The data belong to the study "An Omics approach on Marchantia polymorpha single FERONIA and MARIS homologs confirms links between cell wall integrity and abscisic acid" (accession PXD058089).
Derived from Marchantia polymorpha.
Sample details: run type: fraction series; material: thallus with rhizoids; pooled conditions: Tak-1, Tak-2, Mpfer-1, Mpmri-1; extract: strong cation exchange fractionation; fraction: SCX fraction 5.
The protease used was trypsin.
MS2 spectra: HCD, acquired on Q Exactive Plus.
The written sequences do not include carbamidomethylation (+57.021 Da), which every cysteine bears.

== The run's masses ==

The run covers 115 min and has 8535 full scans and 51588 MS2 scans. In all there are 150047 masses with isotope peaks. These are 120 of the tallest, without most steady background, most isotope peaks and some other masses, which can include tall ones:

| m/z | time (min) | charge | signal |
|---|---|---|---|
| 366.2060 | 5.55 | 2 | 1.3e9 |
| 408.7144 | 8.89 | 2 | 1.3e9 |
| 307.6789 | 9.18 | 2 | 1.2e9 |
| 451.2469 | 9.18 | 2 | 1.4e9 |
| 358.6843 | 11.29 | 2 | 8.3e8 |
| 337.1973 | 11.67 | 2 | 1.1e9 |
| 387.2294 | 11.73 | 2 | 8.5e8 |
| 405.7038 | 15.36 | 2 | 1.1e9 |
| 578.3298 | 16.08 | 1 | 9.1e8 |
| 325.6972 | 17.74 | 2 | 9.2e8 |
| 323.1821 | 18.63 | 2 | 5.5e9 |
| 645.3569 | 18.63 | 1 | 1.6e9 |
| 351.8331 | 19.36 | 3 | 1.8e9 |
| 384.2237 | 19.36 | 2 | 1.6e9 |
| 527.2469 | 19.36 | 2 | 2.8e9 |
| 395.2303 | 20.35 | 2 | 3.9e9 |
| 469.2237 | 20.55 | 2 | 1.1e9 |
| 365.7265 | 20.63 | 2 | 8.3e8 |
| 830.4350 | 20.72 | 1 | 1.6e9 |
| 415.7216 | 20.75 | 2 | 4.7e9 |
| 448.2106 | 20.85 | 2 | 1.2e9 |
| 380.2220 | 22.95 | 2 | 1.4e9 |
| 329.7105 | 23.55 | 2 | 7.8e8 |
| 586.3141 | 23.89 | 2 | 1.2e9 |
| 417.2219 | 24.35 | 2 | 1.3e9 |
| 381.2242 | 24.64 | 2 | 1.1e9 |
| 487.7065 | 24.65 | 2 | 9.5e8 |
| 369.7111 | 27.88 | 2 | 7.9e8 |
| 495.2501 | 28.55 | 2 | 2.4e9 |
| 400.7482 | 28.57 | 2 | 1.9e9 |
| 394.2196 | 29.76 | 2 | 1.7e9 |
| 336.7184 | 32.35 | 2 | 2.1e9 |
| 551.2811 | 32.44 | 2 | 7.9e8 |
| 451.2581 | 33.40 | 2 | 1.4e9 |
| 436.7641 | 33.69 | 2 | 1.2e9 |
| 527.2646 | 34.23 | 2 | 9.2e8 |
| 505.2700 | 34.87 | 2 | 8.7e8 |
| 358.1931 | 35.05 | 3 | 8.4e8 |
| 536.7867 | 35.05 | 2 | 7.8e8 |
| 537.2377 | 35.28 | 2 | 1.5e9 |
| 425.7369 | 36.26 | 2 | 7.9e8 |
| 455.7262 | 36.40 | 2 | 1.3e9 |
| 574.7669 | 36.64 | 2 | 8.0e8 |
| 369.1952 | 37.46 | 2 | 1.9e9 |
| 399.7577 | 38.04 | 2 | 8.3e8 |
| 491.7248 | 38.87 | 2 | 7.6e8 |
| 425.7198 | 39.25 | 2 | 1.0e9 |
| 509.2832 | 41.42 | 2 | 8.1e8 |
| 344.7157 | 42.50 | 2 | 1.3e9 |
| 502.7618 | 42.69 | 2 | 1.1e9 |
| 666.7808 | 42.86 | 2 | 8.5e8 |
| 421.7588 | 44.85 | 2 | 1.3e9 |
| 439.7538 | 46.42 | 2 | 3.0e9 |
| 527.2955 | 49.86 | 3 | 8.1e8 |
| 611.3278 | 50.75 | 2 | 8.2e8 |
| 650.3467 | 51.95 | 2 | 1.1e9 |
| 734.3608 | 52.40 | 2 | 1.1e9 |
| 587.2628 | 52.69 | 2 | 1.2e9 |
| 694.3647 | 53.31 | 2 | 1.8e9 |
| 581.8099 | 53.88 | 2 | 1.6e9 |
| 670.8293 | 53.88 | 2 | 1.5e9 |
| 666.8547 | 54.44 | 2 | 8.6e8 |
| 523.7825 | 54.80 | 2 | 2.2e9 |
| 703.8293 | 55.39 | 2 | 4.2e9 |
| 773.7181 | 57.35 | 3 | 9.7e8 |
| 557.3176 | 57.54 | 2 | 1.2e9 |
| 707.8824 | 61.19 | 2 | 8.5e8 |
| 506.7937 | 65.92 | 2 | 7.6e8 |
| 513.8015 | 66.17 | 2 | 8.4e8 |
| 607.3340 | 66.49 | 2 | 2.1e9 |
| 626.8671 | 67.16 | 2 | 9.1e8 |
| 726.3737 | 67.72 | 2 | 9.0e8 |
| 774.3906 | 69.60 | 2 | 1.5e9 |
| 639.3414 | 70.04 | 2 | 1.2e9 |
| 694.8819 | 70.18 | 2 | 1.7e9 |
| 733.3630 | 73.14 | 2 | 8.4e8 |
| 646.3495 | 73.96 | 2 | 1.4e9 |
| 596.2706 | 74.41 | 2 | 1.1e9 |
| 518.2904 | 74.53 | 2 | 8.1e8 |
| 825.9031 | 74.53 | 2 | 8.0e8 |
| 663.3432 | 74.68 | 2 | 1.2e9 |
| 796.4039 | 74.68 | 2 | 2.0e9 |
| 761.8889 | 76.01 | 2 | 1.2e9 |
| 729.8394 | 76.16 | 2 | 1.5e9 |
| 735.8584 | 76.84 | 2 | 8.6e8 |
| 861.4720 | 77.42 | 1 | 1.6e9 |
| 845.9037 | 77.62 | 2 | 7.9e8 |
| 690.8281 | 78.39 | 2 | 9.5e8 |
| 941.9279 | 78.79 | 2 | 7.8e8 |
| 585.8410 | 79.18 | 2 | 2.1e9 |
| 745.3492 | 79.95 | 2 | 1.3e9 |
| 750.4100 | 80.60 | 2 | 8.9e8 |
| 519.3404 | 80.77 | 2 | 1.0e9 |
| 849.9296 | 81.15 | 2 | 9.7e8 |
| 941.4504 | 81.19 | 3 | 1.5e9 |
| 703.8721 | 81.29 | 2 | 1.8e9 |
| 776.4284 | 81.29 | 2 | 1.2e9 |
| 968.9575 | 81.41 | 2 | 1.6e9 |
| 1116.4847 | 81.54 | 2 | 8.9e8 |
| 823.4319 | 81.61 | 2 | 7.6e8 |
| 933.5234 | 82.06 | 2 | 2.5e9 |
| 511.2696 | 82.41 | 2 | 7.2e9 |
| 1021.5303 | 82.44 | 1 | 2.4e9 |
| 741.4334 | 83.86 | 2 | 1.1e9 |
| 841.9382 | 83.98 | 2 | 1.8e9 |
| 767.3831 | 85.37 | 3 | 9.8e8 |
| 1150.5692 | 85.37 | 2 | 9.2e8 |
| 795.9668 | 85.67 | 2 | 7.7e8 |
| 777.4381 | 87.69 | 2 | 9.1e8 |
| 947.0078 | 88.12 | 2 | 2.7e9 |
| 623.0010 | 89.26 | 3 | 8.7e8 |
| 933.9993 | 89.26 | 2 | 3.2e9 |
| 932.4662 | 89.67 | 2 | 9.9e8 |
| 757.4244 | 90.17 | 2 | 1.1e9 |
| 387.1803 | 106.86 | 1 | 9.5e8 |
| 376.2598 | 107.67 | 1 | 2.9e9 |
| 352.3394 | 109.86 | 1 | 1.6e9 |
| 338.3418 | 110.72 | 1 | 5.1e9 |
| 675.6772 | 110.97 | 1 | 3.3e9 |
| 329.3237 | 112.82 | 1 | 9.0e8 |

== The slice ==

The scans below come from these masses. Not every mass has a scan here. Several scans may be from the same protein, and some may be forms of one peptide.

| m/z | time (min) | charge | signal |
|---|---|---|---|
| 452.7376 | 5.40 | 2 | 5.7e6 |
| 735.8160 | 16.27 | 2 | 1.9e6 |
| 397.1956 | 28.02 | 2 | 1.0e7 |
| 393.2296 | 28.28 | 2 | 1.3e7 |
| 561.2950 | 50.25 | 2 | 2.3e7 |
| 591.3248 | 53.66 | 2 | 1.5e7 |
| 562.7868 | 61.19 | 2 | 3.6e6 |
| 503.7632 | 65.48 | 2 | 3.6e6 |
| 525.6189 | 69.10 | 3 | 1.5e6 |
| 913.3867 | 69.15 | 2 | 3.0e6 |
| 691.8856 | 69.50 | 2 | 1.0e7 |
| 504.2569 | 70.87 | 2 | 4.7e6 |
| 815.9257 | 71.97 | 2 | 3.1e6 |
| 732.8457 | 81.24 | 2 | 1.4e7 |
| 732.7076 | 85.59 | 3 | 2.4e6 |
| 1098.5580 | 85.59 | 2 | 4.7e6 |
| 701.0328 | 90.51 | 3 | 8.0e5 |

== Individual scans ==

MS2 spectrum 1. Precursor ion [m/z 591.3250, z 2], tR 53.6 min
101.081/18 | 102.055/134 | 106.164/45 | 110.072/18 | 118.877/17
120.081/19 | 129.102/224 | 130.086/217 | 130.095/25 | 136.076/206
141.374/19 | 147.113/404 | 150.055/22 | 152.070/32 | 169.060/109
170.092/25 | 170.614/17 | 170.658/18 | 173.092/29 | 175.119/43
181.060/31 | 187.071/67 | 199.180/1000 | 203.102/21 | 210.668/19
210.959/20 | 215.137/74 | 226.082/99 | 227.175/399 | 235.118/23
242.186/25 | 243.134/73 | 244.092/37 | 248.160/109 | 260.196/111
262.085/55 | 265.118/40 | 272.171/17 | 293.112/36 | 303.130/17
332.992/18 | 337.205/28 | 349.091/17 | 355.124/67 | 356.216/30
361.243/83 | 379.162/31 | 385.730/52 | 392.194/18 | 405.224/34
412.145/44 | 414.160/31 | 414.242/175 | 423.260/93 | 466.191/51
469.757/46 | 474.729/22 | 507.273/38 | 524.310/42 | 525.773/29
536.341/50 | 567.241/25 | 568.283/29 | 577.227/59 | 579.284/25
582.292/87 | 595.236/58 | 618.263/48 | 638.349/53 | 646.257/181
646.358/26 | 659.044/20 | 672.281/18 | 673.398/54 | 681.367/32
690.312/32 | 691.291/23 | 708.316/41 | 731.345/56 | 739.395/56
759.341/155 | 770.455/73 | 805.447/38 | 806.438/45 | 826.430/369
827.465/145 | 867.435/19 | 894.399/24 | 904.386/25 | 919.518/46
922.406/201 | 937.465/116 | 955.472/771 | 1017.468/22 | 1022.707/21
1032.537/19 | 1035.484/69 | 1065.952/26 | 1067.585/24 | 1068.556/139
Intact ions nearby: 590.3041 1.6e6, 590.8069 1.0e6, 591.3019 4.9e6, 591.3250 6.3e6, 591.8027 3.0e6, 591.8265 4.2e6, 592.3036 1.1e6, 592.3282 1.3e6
Explained peaks: imm. E (102.055), y1-H2O (129.102), y1-NH3 (130.086), imm. Y (136.076), y1 (147.113), a2 (199.180), int. IT (215.137), b2 (227.175), int. LE (243.134), y2 (248.160), int. STN (303.130), b3 (356.216), y3 (361.243), int. TNY (379.162), int. STNY (466.191), y4 (524.310), y9-H2O(2+) (525.773), y5 (638.349), y6 (739.395), y7 (826.430), y8-H2O (937.465), y8 (955.472), y9 (1068.556)
Top candidate: LLESTNYITK [99%]

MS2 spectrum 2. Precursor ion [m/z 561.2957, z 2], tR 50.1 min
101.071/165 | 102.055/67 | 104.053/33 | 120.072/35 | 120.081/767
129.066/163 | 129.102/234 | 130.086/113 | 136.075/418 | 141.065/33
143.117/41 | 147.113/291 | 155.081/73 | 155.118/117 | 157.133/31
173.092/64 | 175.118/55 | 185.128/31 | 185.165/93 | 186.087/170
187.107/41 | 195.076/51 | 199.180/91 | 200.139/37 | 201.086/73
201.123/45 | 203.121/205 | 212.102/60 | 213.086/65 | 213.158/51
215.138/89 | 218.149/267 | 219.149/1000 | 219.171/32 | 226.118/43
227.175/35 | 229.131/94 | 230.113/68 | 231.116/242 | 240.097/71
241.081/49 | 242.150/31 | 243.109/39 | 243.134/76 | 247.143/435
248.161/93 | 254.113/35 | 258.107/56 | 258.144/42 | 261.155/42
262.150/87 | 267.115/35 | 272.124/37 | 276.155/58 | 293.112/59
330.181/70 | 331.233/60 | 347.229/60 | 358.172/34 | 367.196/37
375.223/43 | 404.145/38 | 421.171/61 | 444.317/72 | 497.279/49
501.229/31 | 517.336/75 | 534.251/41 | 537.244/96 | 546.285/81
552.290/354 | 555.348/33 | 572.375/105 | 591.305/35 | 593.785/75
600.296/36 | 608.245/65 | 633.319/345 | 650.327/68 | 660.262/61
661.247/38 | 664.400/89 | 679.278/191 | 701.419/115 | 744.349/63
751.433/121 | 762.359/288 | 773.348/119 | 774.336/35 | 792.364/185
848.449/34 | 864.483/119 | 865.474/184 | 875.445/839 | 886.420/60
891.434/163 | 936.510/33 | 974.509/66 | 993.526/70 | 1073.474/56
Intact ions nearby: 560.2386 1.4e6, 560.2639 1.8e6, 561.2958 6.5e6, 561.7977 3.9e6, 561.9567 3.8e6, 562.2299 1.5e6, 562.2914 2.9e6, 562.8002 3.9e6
Explained peaks: imm. E (102.055), imm. F (120.081), y1-H2O (129.102), y1-NH3 (130.086), y1 (147.113), int. VL-CO (185.165), int. VL (213.158), int. LE-CO (215.138), a2 (219.149), b2-H2O (229.131), int. LE (243.134), b2 (247.143), y2-H2O (258.144), y2 (276.155), int. SGNV (358.172), y3 (375.223), y5 (546.285), precursor-H2O(2+) (552.290), b6 (633.319), y7-H2O (744.349), y7 (762.359), y8 (875.445), y9 (974.509)
Top candidate: FVLESGNVEK [99%]
Probable second peptide in the scan: QEYEQLIAK/2 at m/z 561.30, with y2 (218.149), b2 (258.107), y3 (331.233), b3 (421.171), y4 (444.317), y5 (572.375), y6 (701.419), y7 (864.483), y8 (993.526)

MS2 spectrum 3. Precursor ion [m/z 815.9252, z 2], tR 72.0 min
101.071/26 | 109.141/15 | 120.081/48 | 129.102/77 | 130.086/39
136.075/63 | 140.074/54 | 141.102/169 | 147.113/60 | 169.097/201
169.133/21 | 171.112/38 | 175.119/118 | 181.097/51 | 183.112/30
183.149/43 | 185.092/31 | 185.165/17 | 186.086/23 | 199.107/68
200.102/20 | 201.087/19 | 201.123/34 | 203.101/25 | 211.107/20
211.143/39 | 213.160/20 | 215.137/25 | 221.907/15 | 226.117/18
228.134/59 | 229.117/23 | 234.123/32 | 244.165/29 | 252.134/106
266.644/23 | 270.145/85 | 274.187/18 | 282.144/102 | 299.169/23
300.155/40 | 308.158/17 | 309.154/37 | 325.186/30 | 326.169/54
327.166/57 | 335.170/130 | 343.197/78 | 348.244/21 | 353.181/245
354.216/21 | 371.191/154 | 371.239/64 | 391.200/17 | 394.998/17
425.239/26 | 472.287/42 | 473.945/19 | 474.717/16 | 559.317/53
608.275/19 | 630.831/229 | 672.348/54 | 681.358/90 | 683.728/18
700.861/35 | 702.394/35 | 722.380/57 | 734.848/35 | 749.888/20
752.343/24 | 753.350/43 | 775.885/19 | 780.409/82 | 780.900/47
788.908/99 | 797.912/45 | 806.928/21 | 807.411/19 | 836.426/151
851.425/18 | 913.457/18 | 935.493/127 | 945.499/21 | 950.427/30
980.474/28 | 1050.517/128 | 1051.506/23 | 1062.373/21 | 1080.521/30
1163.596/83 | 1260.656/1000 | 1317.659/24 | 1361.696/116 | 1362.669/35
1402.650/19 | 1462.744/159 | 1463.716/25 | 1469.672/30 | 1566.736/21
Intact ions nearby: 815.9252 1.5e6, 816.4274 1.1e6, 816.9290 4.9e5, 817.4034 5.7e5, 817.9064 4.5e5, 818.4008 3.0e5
Explained peaks: imm. Y (136.075), a2 (141.102), b2 (169.097), int. PT-CO (171.112), y1 (175.119), int. PT-H2O (181.097), int. PL-CO (183.149), int. TT-H2O (185.092), int. PT (199.107), int. LD-CO (201.123), int. TT (203.101), int. PL (211.143), int. LD (229.117), b3-H2O (252.134), b3 (270.145), y2 (274.187), int. PTT-H2O (282.144), int. PTT (300.155), int. PLD (326.169), a4 (343.197), b4-H2O (353.181), y3-NH3 (354.216), b4 (371.191), y3 (371.239), int. PLDV (425.239), y4 (472.287), y5 (559.317), y11(2+) (630.831), y12-H2O(2+) (672.348), y12(2+) (681.358), y6 (722.380), y14(2+) (780.409), precursor-NH3(2+) (807.411), y7 (836.426), y8 (935.493), y9 (1050.517), y10 (1163.596), y11 (1260.656), y12 (1361.696), y13 (1462.744)
Top candidate: APTTPLDVNYSTPVR [99%]

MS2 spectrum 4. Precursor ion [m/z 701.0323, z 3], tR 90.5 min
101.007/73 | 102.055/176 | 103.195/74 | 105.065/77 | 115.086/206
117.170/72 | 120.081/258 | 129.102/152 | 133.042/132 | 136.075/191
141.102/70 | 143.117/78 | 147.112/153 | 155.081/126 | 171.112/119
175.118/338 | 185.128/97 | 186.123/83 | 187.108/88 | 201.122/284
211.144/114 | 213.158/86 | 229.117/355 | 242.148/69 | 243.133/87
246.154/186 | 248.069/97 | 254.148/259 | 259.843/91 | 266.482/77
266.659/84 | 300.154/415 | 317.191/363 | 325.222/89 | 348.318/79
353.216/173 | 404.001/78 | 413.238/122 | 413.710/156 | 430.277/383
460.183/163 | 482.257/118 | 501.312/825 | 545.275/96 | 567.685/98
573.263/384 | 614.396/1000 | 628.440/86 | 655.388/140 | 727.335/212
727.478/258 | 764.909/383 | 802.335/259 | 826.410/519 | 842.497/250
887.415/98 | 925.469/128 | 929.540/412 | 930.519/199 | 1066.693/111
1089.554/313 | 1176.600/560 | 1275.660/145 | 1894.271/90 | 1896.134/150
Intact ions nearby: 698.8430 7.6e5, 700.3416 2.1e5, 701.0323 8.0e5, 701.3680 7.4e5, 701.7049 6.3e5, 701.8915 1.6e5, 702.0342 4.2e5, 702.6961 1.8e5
Explained peaks: imm. E (102.055), imm. C(cam) (133.042), int. PG (155.081), y1 (175.118), int. AL (185.128), int. VS (187.108), a2 (201.122), b2 (229.117), y2 (246.154), int. SC (248.069), int. PGV (254.148), b3 (300.154), y3 (317.191), int. PGVV (353.216), b4 (413.238), y4 (430.277), y5 (501.312), a5 (545.275), b5 (573.263), y6 (614.396), b7 (727.335), y7 (727.478), y15(2+) (764.909), b8 (826.410), y8 (842.497), b9 (925.469), y9 (929.540), y11 (1176.600), y12 (1275.660)
Top candidate: VEALCPGVVSCSDILALAAR [99%]

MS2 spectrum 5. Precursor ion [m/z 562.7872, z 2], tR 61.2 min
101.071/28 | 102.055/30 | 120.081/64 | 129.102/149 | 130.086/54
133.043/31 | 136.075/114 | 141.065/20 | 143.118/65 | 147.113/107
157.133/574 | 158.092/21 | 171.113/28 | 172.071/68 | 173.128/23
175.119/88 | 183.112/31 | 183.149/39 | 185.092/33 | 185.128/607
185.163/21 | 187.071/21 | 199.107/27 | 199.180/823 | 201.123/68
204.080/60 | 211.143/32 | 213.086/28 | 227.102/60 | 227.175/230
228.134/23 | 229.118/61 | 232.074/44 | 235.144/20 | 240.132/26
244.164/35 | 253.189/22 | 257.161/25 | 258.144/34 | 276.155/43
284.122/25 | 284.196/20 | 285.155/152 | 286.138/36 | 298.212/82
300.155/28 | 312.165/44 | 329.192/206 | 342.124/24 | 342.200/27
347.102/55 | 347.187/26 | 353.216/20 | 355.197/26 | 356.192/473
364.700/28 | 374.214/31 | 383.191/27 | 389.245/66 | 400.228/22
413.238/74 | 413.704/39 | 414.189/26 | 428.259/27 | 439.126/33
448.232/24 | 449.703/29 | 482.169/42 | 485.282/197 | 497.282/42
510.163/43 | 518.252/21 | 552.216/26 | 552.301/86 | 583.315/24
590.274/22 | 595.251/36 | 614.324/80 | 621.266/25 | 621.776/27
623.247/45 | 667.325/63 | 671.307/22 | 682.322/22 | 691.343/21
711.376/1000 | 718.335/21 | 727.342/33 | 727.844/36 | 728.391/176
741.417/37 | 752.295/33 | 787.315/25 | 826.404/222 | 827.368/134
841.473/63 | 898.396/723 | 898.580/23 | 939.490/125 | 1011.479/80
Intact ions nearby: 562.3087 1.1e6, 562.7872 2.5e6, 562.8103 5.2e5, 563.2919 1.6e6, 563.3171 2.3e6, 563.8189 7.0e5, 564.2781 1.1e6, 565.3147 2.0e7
Explained peaks: imm. E (102.055), y1-H2O (129.102), y1-NH3 (130.086), imm. C(cam) (133.043), imm. Y (136.075), y1 (147.113), a2 (199.180), b2 (227.175), y2-H2O (258.144), y2 (276.155), b3 (298.212), int. ACD (347.102), int. CDY (439.126), y7(2+) (449.703), int. ACDY (510.163), y4 (552.301), y5 (667.325), y7 (898.396), y8 (1011.479)
Top candidate: LIACDYLEK [99%]
Probable second peptide in the scan: ALLDPEGVPGR/2 at m/z 562.31, with y1 (175.119), b2 (185.128), y3 (329.192), b4 (413.238), y4 (428.259), y5 (485.282), y6 (614.324), y7 (711.376), y8 (826.404), y9 (939.490)

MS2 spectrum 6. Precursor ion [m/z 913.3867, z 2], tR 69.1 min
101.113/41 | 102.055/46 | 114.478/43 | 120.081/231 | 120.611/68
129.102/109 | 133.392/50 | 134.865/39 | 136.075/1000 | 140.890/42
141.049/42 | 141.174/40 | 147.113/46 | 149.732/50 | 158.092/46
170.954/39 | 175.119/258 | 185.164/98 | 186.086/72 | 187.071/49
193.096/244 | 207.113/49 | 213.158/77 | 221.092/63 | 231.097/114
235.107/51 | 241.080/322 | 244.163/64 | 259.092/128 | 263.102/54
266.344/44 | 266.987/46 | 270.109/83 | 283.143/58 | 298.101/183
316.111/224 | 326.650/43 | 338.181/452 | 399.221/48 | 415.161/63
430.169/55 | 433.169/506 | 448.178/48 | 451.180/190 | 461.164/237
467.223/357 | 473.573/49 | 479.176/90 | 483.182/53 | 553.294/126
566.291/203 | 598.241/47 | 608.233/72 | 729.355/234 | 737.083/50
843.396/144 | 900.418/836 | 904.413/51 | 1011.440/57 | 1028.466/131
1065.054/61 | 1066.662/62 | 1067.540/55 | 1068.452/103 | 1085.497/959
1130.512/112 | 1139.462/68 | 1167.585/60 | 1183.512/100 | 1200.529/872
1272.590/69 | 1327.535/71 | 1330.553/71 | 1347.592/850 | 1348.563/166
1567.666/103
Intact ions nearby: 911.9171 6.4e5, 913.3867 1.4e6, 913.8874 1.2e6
Explained peaks: a1 (102.055), imm. F (120.081), imm. Y (136.075), y1-NH3 (158.092), y1 (175.119), int. GQ (186.086), int. EG (187.071), int. GY-CO (193.096), int. GY (221.092), a2 (231.097), int. FD-CO (235.107), b2-H2O (241.080), b2 (259.092), int. FD (263.102), b3-H2O (298.101), b3 (316.111), y2 (338.181), int. FDGQ (448.178), a4 (451.180), b4-H2O (461.164), y3 (467.223), b4 (479.176), y4 (566.291), b5-H2O (608.233), y5 (729.355), y6 (843.396), y7 (900.418), y8-NH3 (1011.440), y9 (1085.497), y10 (1200.529), y11 (1347.592), y13 (1567.666)
Top candidate: EEGYFDGQGNYVEYR [99%]

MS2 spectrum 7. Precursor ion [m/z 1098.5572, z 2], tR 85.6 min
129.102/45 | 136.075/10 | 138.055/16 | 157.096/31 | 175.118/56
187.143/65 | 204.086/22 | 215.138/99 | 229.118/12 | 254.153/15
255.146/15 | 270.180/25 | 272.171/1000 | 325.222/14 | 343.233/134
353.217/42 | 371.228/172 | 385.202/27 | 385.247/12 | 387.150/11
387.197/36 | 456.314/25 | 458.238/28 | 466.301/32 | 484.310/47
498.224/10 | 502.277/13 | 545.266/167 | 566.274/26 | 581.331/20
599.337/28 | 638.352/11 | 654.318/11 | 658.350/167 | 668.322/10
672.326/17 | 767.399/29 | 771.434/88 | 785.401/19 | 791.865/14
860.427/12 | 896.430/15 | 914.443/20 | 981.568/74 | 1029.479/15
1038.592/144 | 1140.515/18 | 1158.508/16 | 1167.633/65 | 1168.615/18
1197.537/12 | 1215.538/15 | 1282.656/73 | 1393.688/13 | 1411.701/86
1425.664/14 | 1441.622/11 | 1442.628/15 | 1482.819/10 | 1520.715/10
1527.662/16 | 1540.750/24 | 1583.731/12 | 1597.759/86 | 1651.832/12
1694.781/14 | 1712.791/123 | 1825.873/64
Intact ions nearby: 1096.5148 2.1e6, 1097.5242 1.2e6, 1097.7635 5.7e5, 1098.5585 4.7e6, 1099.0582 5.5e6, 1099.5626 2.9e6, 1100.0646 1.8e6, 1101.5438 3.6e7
Explained peaks: int. GV-CO (129.102), int. GV (157.096), y1 (175.118), a2 (187.143), b2 (215.138), int. ID (229.118), y2-NH3 (255.146), int. LGV (270.180), y2 (272.171), a4 (343.233), b4-H2O (353.217), b4 (371.228), y3 (387.197), a5 (456.314), y4 (458.238), b5-H2O (466.301), b5 (484.310), y5 (545.266), b6-H2O (581.331), b6 (599.337), b7-H2O (638.352), y6 (658.350), y7 (771.434), b8 (785.401), b9-H2O (896.430), b9 (914.443), y9 (981.568), b10 (1029.479), y10 (1038.592), b11 (1158.508), y11 (1167.633), b12 (1215.538), y12 (1282.656), y13-H2O (1393.688), y13 (1411.701), b14 (1425.664), y14 (1540.750), y15 (1597.759), b16 (1651.832), y16-H2O (1694.781), y16 (1712.791), y17 (1825.873)
Top candidate: TLGVIDGEEDEGPIILSADPR [99%]

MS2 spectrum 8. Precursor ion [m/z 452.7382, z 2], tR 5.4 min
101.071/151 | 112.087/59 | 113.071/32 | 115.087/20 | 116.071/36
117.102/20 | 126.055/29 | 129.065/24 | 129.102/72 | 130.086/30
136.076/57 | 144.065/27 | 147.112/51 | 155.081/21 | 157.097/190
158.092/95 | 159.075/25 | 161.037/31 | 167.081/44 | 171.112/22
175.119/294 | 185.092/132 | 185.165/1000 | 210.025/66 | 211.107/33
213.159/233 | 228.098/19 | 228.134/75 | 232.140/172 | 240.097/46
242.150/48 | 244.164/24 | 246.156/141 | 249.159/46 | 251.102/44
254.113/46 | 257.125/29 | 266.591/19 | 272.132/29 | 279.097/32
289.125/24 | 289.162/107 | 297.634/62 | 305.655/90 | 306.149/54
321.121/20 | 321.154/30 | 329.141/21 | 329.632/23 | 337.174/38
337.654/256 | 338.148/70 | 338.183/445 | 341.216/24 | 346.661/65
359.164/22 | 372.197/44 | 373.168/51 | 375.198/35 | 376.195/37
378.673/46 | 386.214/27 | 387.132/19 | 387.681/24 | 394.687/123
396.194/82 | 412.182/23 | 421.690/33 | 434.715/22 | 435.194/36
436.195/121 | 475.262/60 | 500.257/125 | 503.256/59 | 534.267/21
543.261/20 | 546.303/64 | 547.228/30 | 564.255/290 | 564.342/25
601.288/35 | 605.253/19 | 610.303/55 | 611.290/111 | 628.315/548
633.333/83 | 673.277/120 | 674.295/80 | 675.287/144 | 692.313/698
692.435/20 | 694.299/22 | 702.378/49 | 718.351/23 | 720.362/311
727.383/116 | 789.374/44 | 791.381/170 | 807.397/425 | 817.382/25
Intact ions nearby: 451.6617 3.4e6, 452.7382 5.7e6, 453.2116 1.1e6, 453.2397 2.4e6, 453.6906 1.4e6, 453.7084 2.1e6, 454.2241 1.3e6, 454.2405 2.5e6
Explained peaks: imm. Q (101.071), imm. R-NH3 (112.087), y1-NH3 (158.092), y1 (175.119), a2 (185.165), b2 (213.159), y2-NH3 (272.132), y2 (289.162), y5-NH3(2+) (338.148), b3 (341.216), y5(2+) (346.661), y3-CH4SO (372.197), y6-NH3(2+) (387.681), y6(2+) (396.194), y3 (436.195), y4-CH4SO (500.257), y4-NH3 (547.228), y4 (564.255), y5-CH4SO (628.315), y5-NH3 (675.287), y5 (692.313), y6-CH4SO (727.383), y6 (791.381)
Top candidate: IVQQM[Oxidation]NR [99%]

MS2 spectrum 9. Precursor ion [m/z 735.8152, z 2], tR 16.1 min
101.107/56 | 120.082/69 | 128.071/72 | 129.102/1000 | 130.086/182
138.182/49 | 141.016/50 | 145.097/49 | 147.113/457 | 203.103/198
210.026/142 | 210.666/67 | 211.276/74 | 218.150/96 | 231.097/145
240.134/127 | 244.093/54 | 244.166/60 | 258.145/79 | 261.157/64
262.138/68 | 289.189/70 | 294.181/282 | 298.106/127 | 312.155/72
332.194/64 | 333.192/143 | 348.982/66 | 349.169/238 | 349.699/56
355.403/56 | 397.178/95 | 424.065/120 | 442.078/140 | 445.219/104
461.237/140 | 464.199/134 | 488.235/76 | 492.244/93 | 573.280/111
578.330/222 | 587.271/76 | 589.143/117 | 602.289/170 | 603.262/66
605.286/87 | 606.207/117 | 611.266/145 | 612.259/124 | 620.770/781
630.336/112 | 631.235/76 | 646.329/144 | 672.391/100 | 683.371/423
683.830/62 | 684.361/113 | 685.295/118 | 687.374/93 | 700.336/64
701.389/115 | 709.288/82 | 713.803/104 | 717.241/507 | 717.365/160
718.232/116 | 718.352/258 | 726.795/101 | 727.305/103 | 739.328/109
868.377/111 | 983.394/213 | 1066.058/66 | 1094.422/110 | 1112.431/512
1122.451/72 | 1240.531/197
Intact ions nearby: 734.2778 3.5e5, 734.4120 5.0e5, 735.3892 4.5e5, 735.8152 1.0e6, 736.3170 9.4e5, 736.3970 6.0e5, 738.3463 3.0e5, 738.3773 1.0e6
Explained peaks: imm. K (101.107), imm. F (120.082), y1-H2O (129.102), y1-NH3 (130.086), y1 (147.113), a2 (203.103), b2 (231.097), y2 (262.138), y3 (349.169), y4 (464.199), b4 (488.235), b5 (603.262), y5 (611.266), y10-NH3(2+) (612.259), y10(2+) (620.770), y11(2+) (685.295), precursor-NH3(2+) (727.305), y6 (739.328), y7 (868.377), y8 (983.394), y9-H2O (1094.422), y9 (1112.431), b9 (1122.451), y10 (1240.531)
Top candidate: TEKEDEQFDSDK [99%]

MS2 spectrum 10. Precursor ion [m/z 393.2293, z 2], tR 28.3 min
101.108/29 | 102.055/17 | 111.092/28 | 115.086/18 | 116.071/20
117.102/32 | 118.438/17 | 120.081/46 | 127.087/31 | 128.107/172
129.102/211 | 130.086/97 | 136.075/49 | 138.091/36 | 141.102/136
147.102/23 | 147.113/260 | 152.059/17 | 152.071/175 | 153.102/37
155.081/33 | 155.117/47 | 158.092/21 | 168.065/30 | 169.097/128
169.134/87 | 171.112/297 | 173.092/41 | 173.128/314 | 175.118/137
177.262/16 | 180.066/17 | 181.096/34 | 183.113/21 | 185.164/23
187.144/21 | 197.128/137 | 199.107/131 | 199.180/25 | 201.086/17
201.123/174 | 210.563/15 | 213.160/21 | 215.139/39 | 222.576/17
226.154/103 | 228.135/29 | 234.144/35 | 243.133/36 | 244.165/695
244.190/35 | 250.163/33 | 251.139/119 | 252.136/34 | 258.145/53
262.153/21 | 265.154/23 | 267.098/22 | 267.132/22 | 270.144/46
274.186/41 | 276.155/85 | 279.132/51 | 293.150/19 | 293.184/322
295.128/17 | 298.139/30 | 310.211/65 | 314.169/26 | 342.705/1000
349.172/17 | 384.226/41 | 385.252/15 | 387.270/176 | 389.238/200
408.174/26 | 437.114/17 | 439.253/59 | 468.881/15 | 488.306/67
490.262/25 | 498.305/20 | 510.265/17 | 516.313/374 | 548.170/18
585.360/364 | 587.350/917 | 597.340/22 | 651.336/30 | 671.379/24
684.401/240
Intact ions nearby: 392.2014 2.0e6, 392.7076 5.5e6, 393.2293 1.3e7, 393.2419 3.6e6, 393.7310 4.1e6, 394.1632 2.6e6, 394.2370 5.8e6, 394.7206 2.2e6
Explained peaks: imm. E (102.055), y1-NH3 (158.092), a2 (171.112), y1 (175.118), b2-H2O (181.096), b2 (199.107), b3-H2O (252.136), b3 (270.144), y2 (274.186), int. PAE (298.139), int. AEL (314.169), y6(2+) (342.705), precursor-H2O(2+) (384.226), y3 (387.270), y4-H2O (498.305), y4 (516.313), y5 (587.350), y6 (684.401)
Top candidate: TPAELVR [99%]

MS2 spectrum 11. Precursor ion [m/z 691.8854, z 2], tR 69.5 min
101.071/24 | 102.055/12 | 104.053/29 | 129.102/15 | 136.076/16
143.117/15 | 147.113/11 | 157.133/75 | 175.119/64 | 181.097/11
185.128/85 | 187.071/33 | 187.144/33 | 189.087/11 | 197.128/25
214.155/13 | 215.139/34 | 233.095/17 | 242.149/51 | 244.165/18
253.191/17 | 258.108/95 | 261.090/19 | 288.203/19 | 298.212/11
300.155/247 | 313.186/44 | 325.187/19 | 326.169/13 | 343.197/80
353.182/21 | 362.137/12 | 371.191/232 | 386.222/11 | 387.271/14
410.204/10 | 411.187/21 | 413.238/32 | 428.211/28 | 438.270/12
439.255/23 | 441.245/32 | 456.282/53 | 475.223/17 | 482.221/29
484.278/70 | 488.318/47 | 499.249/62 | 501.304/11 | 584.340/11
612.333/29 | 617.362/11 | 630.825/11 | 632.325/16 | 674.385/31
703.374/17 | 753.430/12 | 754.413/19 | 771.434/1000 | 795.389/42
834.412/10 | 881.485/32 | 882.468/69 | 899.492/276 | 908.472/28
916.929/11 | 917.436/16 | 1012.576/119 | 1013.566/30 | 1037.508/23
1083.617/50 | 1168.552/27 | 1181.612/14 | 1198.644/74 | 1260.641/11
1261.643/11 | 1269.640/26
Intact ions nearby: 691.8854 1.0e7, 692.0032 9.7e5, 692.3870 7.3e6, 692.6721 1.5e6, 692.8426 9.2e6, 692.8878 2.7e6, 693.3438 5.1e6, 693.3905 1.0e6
Explained peaks: imm. Q (101.071), imm. E (102.055), a2 (157.133), y1 (175.119), b2 (185.128), int. AD (187.071), int. LQ-CO (214.155), int. LQ (242.149), int. ADA (258.108), y2 (288.203), b3 (300.155), int. ALQ (313.186), a4 (343.197), b4-H2O (353.182), b4 (371.191), y7(2+) (386.222), y3 (387.271), int. DALQ (428.211), y8-H2O(2+) (441.245), a5 (456.282), b5 (484.278), y4 (488.318), a6 (584.340), b6 (612.333), y5 (617.362), y6 (674.385), y7-H2O (753.430), y7-NH3 (754.413), y7 (771.434), y8-H2O (881.485), y8-NH3 (882.468), y8 (899.492), y9 (1012.576), y10 (1083.617), y11-NH3 (1181.612), y11 (1198.644)
Top candidate: IADALQPGETVLR [99%]
Probable second peptide in the scan: ITMELYADTTPK/2 at m/z 691.85, with y1 (147.113), b2 (215.139), y2 (244.165), b4 (475.223), y6 (632.325), y7 (795.389), y8 (908.472), y9 (1037.508), y10 (1168.552)

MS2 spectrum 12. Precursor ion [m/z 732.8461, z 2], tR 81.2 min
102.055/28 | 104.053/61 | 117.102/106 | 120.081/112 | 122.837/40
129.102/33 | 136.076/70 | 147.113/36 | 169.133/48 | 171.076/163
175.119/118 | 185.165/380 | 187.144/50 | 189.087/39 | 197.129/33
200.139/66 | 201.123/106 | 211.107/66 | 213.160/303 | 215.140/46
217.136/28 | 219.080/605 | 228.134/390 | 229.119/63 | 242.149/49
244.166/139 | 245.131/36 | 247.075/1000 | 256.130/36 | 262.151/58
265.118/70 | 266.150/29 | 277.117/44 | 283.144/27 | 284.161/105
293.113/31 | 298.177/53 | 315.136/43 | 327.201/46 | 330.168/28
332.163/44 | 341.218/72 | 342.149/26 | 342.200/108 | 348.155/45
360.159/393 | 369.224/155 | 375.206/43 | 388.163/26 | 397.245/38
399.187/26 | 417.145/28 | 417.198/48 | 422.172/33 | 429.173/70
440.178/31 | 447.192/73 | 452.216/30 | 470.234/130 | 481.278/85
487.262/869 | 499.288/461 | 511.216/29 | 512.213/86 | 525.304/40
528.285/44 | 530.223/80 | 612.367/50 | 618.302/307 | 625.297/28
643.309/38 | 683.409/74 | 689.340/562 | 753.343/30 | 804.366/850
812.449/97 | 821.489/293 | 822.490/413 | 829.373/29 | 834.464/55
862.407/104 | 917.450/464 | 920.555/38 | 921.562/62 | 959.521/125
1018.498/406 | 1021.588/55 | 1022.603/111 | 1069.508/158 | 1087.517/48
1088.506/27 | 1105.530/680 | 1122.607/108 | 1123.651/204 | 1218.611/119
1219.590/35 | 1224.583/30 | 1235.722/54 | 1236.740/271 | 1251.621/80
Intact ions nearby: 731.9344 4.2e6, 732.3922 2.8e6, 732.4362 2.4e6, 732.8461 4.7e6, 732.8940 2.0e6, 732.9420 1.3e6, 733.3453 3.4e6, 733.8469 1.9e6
Explained peaks: imm. M (104.053), int. ST-H2O (171.076), y1 (175.119), int. TL-CO (187.144), int. ST (189.087), int. TL-H2O (197.129), int. LS (201.123), int. TL (215.140), int. ML-CO (217.136), a2 (219.080), int. LD (229.119), int. ML (245.131), b2 (247.075), y2 (262.151), int. TLD (330.168), a3 (332.163), b3-H2O (342.149), b3 (360.159), int. STLD (417.198), b4 (447.192), y4-NH3 (470.234), y4 (487.262), b5-H2O (530.223), y5 (618.302), b6-H2O (643.309), y6 (689.340), y7 (804.366), b8-H2O (829.373), y8 (917.450), y9 (1018.498), y10-H2O (1087.517), y10-NH3 (1088.506), y10 (1105.530), y11 (1218.611)
Top candidate: DMLSTLDAMPQSR [99%]

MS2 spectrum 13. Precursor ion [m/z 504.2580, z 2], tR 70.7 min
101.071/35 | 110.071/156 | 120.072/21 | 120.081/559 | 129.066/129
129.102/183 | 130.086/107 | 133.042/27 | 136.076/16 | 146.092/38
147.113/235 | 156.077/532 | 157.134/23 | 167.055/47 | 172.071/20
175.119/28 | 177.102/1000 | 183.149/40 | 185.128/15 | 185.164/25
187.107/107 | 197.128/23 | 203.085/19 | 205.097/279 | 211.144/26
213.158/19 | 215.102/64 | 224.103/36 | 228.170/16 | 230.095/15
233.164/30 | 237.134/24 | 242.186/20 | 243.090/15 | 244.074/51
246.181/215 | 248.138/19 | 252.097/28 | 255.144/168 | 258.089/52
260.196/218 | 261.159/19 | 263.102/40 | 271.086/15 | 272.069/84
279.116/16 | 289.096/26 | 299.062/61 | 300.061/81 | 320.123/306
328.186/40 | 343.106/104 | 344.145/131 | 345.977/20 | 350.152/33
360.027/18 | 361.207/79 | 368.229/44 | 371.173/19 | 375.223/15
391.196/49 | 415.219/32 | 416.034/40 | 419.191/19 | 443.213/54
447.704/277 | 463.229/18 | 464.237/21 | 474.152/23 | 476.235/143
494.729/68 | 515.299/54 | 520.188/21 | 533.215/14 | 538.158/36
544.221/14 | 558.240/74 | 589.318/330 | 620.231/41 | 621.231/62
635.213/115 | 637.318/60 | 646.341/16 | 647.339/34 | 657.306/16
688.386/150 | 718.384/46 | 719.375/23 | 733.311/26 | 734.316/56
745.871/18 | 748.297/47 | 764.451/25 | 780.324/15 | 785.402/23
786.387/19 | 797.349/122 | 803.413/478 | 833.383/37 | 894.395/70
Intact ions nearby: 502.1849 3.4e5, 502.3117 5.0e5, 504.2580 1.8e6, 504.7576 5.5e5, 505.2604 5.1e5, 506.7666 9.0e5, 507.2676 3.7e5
Explained peaks: imm. F (120.081), y1-H2O (129.102), y1-NH3 (130.086), y1 (147.113), a2 (177.102), int. VI-CO (185.164), int. DV-CO (187.107), b2 (205.097), int. VI (213.158), int. DV (215.102), y2-H2O (228.170), y2 (246.181), int. FD (263.102), b3 (320.123), int. DVI (328.186), int. IDD (344.145), y3 (361.207), a4 (391.196), b4 (419.191), int. DVID (443.213), y4 (476.235), y5 (589.318), y6 (688.386), y7-H2O (785.402), y7-NH3 (786.387), y7 (803.413)
Top candidate: GFDVIDDVK [99%]

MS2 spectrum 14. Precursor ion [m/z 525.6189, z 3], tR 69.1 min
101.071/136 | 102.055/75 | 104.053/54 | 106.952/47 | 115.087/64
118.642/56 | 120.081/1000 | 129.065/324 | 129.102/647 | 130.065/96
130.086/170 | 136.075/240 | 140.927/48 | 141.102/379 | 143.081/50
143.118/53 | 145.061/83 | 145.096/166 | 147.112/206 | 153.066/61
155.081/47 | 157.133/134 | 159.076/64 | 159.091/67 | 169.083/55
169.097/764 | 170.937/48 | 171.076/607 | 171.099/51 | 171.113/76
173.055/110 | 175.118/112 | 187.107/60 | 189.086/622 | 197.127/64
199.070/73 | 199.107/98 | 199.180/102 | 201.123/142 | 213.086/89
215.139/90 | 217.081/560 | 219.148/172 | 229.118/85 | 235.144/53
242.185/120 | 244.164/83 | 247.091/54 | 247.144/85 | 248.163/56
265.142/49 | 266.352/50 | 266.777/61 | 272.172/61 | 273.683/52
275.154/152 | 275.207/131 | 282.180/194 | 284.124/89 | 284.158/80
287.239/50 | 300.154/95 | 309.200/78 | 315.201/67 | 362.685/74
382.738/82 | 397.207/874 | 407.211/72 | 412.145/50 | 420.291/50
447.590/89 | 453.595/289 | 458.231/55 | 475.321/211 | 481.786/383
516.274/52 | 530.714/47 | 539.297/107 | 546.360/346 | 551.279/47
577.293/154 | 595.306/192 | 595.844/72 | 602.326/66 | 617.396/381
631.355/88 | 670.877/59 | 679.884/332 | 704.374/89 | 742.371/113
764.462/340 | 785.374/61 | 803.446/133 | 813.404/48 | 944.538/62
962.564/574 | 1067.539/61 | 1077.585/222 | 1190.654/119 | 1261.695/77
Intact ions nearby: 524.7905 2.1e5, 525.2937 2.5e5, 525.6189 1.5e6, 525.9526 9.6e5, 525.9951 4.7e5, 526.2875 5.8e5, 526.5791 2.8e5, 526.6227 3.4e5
Explained peaks: imm. F (120.081), y1-H2O (129.102), y1-NH3 (130.086), y1 (147.112), a2 (189.086), b2-H2O (199.070), b2 (217.081), y5(2+) (273.683), y2 (275.207), int. PAL (282.180), int. DPA (284.124), int. ALD (300.154), y6(2+) (309.200), y7(2+) (382.738), int. DPAL (397.207), y13(3+) (453.595), y4 (475.321), y9(2+) (481.786), y10(2+) (539.297), y5 (546.360), int. PALDPT (595.306), y11(2+) (595.844), y6 (617.396), y12(2+) (631.355), y13-H2O(2+) (670.877), y13(2+) (679.884), y7 (764.462), y9 (962.564), y10 (1077.585), y12 (1261.695)
Top candidate: TDPALDPTFAASLKK [99%]

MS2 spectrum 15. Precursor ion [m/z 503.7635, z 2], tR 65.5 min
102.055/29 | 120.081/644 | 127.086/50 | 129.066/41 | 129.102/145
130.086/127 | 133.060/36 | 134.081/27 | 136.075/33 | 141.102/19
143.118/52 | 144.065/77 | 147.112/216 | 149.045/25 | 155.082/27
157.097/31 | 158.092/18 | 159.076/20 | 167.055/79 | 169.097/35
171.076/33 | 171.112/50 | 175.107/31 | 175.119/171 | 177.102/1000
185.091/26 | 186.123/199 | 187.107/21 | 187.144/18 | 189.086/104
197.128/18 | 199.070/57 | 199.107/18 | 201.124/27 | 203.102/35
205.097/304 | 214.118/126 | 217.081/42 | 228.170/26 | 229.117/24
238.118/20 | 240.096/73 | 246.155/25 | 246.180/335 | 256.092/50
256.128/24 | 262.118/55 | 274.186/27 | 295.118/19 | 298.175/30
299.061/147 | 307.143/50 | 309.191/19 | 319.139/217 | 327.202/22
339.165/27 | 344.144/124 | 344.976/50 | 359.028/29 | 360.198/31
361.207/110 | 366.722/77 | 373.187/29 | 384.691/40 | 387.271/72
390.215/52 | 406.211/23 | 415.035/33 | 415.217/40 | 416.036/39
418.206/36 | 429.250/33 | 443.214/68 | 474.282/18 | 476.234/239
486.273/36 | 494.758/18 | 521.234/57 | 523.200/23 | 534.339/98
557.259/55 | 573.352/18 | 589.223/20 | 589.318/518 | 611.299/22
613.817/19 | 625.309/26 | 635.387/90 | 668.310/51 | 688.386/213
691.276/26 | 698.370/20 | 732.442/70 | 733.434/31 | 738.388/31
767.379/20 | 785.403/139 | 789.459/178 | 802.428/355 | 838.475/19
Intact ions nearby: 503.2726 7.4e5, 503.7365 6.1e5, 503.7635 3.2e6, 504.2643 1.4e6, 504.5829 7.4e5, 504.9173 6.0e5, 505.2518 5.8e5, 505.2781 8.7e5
Explained peaks: imm. F (120.081), y1-H2O (129.102), y1-NH3 (130.086), y1 (147.112), a2 (177.102), int. NV-CO (186.123), int. ID-CO (201.124), b2 (205.097), int. NV (214.118), y2-H2O (228.170), int. ID (229.117), y2 (246.180), int. FN (262.118), b3 (319.139), int. NVI (327.202), int. IDD (344.144), y3 (361.207), a4 (390.215), b4 (418.206), int. VIDD (443.214), y4 (476.234), precursor-H2O(2+) (494.758), y5 (589.318), y6 (688.386), y7-NH3 (785.403), y7 (802.428)
Top candidate: GFNVIDDVK [99%]

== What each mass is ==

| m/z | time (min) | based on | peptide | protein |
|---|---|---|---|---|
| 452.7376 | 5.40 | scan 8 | IVQQM[Oxidation]NR | Peroxidase (A0A176WD68) |
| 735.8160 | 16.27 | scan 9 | TEKEDEQFDSDK | Mo25-like protein (A0AAF6BUS1) |
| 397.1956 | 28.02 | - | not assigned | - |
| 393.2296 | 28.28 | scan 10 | TPAELVR | Mo25-like protein (A0AAF6BUS1) |
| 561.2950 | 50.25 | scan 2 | FVLESGNVEK | Mo25-like protein (A0AAF6BUS1) |
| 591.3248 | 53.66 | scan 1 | LLESTNYITK | Mo25-like protein (A0AAF6BUS1) |
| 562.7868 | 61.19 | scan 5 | LIACDYLEK | Mo25-like protein (A0AAF6BUS1) |
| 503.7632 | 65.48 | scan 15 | GFNVIDDVK | Peroxidase (A0A176WD68) |
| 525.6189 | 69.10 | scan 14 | TDPALDPTFAASLKK | Peroxidase (A0A176WD68) |
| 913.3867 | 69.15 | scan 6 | EEGYFDGQGNYVEYR | OCRE domain-containing protein (A0AAF6BAY2) |
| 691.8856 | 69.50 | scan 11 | IADALQPGETVLR | OCRE domain-containing protein (A0AAF6BAY2) |
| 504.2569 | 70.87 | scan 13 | GFDVIDDVK | Peroxidase (A0A176WD68) (or a close relative) |
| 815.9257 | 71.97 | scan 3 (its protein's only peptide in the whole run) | APTTPLDVNYSTPVR | Inositol polyphosphate-related phosphatase domain-containing protein (A0AAF6AYC0) (rests on one peptide) |
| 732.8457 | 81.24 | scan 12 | DMLSTLDAMPQSR | Mo25-like protein (A0AAF6BUS1) |
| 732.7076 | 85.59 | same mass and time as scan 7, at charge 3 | TLGVIDGEEDEGPIILSADPR | OCRE domain-containing protein (A0AAF6BAY2) |
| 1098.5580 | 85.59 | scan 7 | TLGVIDGEEDEGPIILSADPR | OCRE domain-containing protein (A0AAF6BAY2) |
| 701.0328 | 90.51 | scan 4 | VEALCPGVVSCSDILALAAR | Peroxidase (A0A176WD68) |

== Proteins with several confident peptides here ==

- Scans 1, 2, 5, 9, 10 and 12: 6 peptides of Mo25-like protein (Mp_7g00510, A0AAF6BUS1). These scans cover residues 11-17, 21-33, 120-128, 165-174, 224-233 and 318-329 of its 348 residues.
- Scans 4, 8, 13, 14 and 15: 5 peptides of Peroxidase (AXG93_4877s1250, A0A176WD68). These scans cover residues 123-131, 134-153, 239-253 and 305-311 of its 348 residues. 1 of the peptides could also come from a close relative.
- Scans 6, 7 and 11: 3 peptides of OCRE domain-containing protein (Mp_4g17710, A0AAF6BAY2). These scans cover residues 51-71, 130-144 and 194-206 of its 407 residues.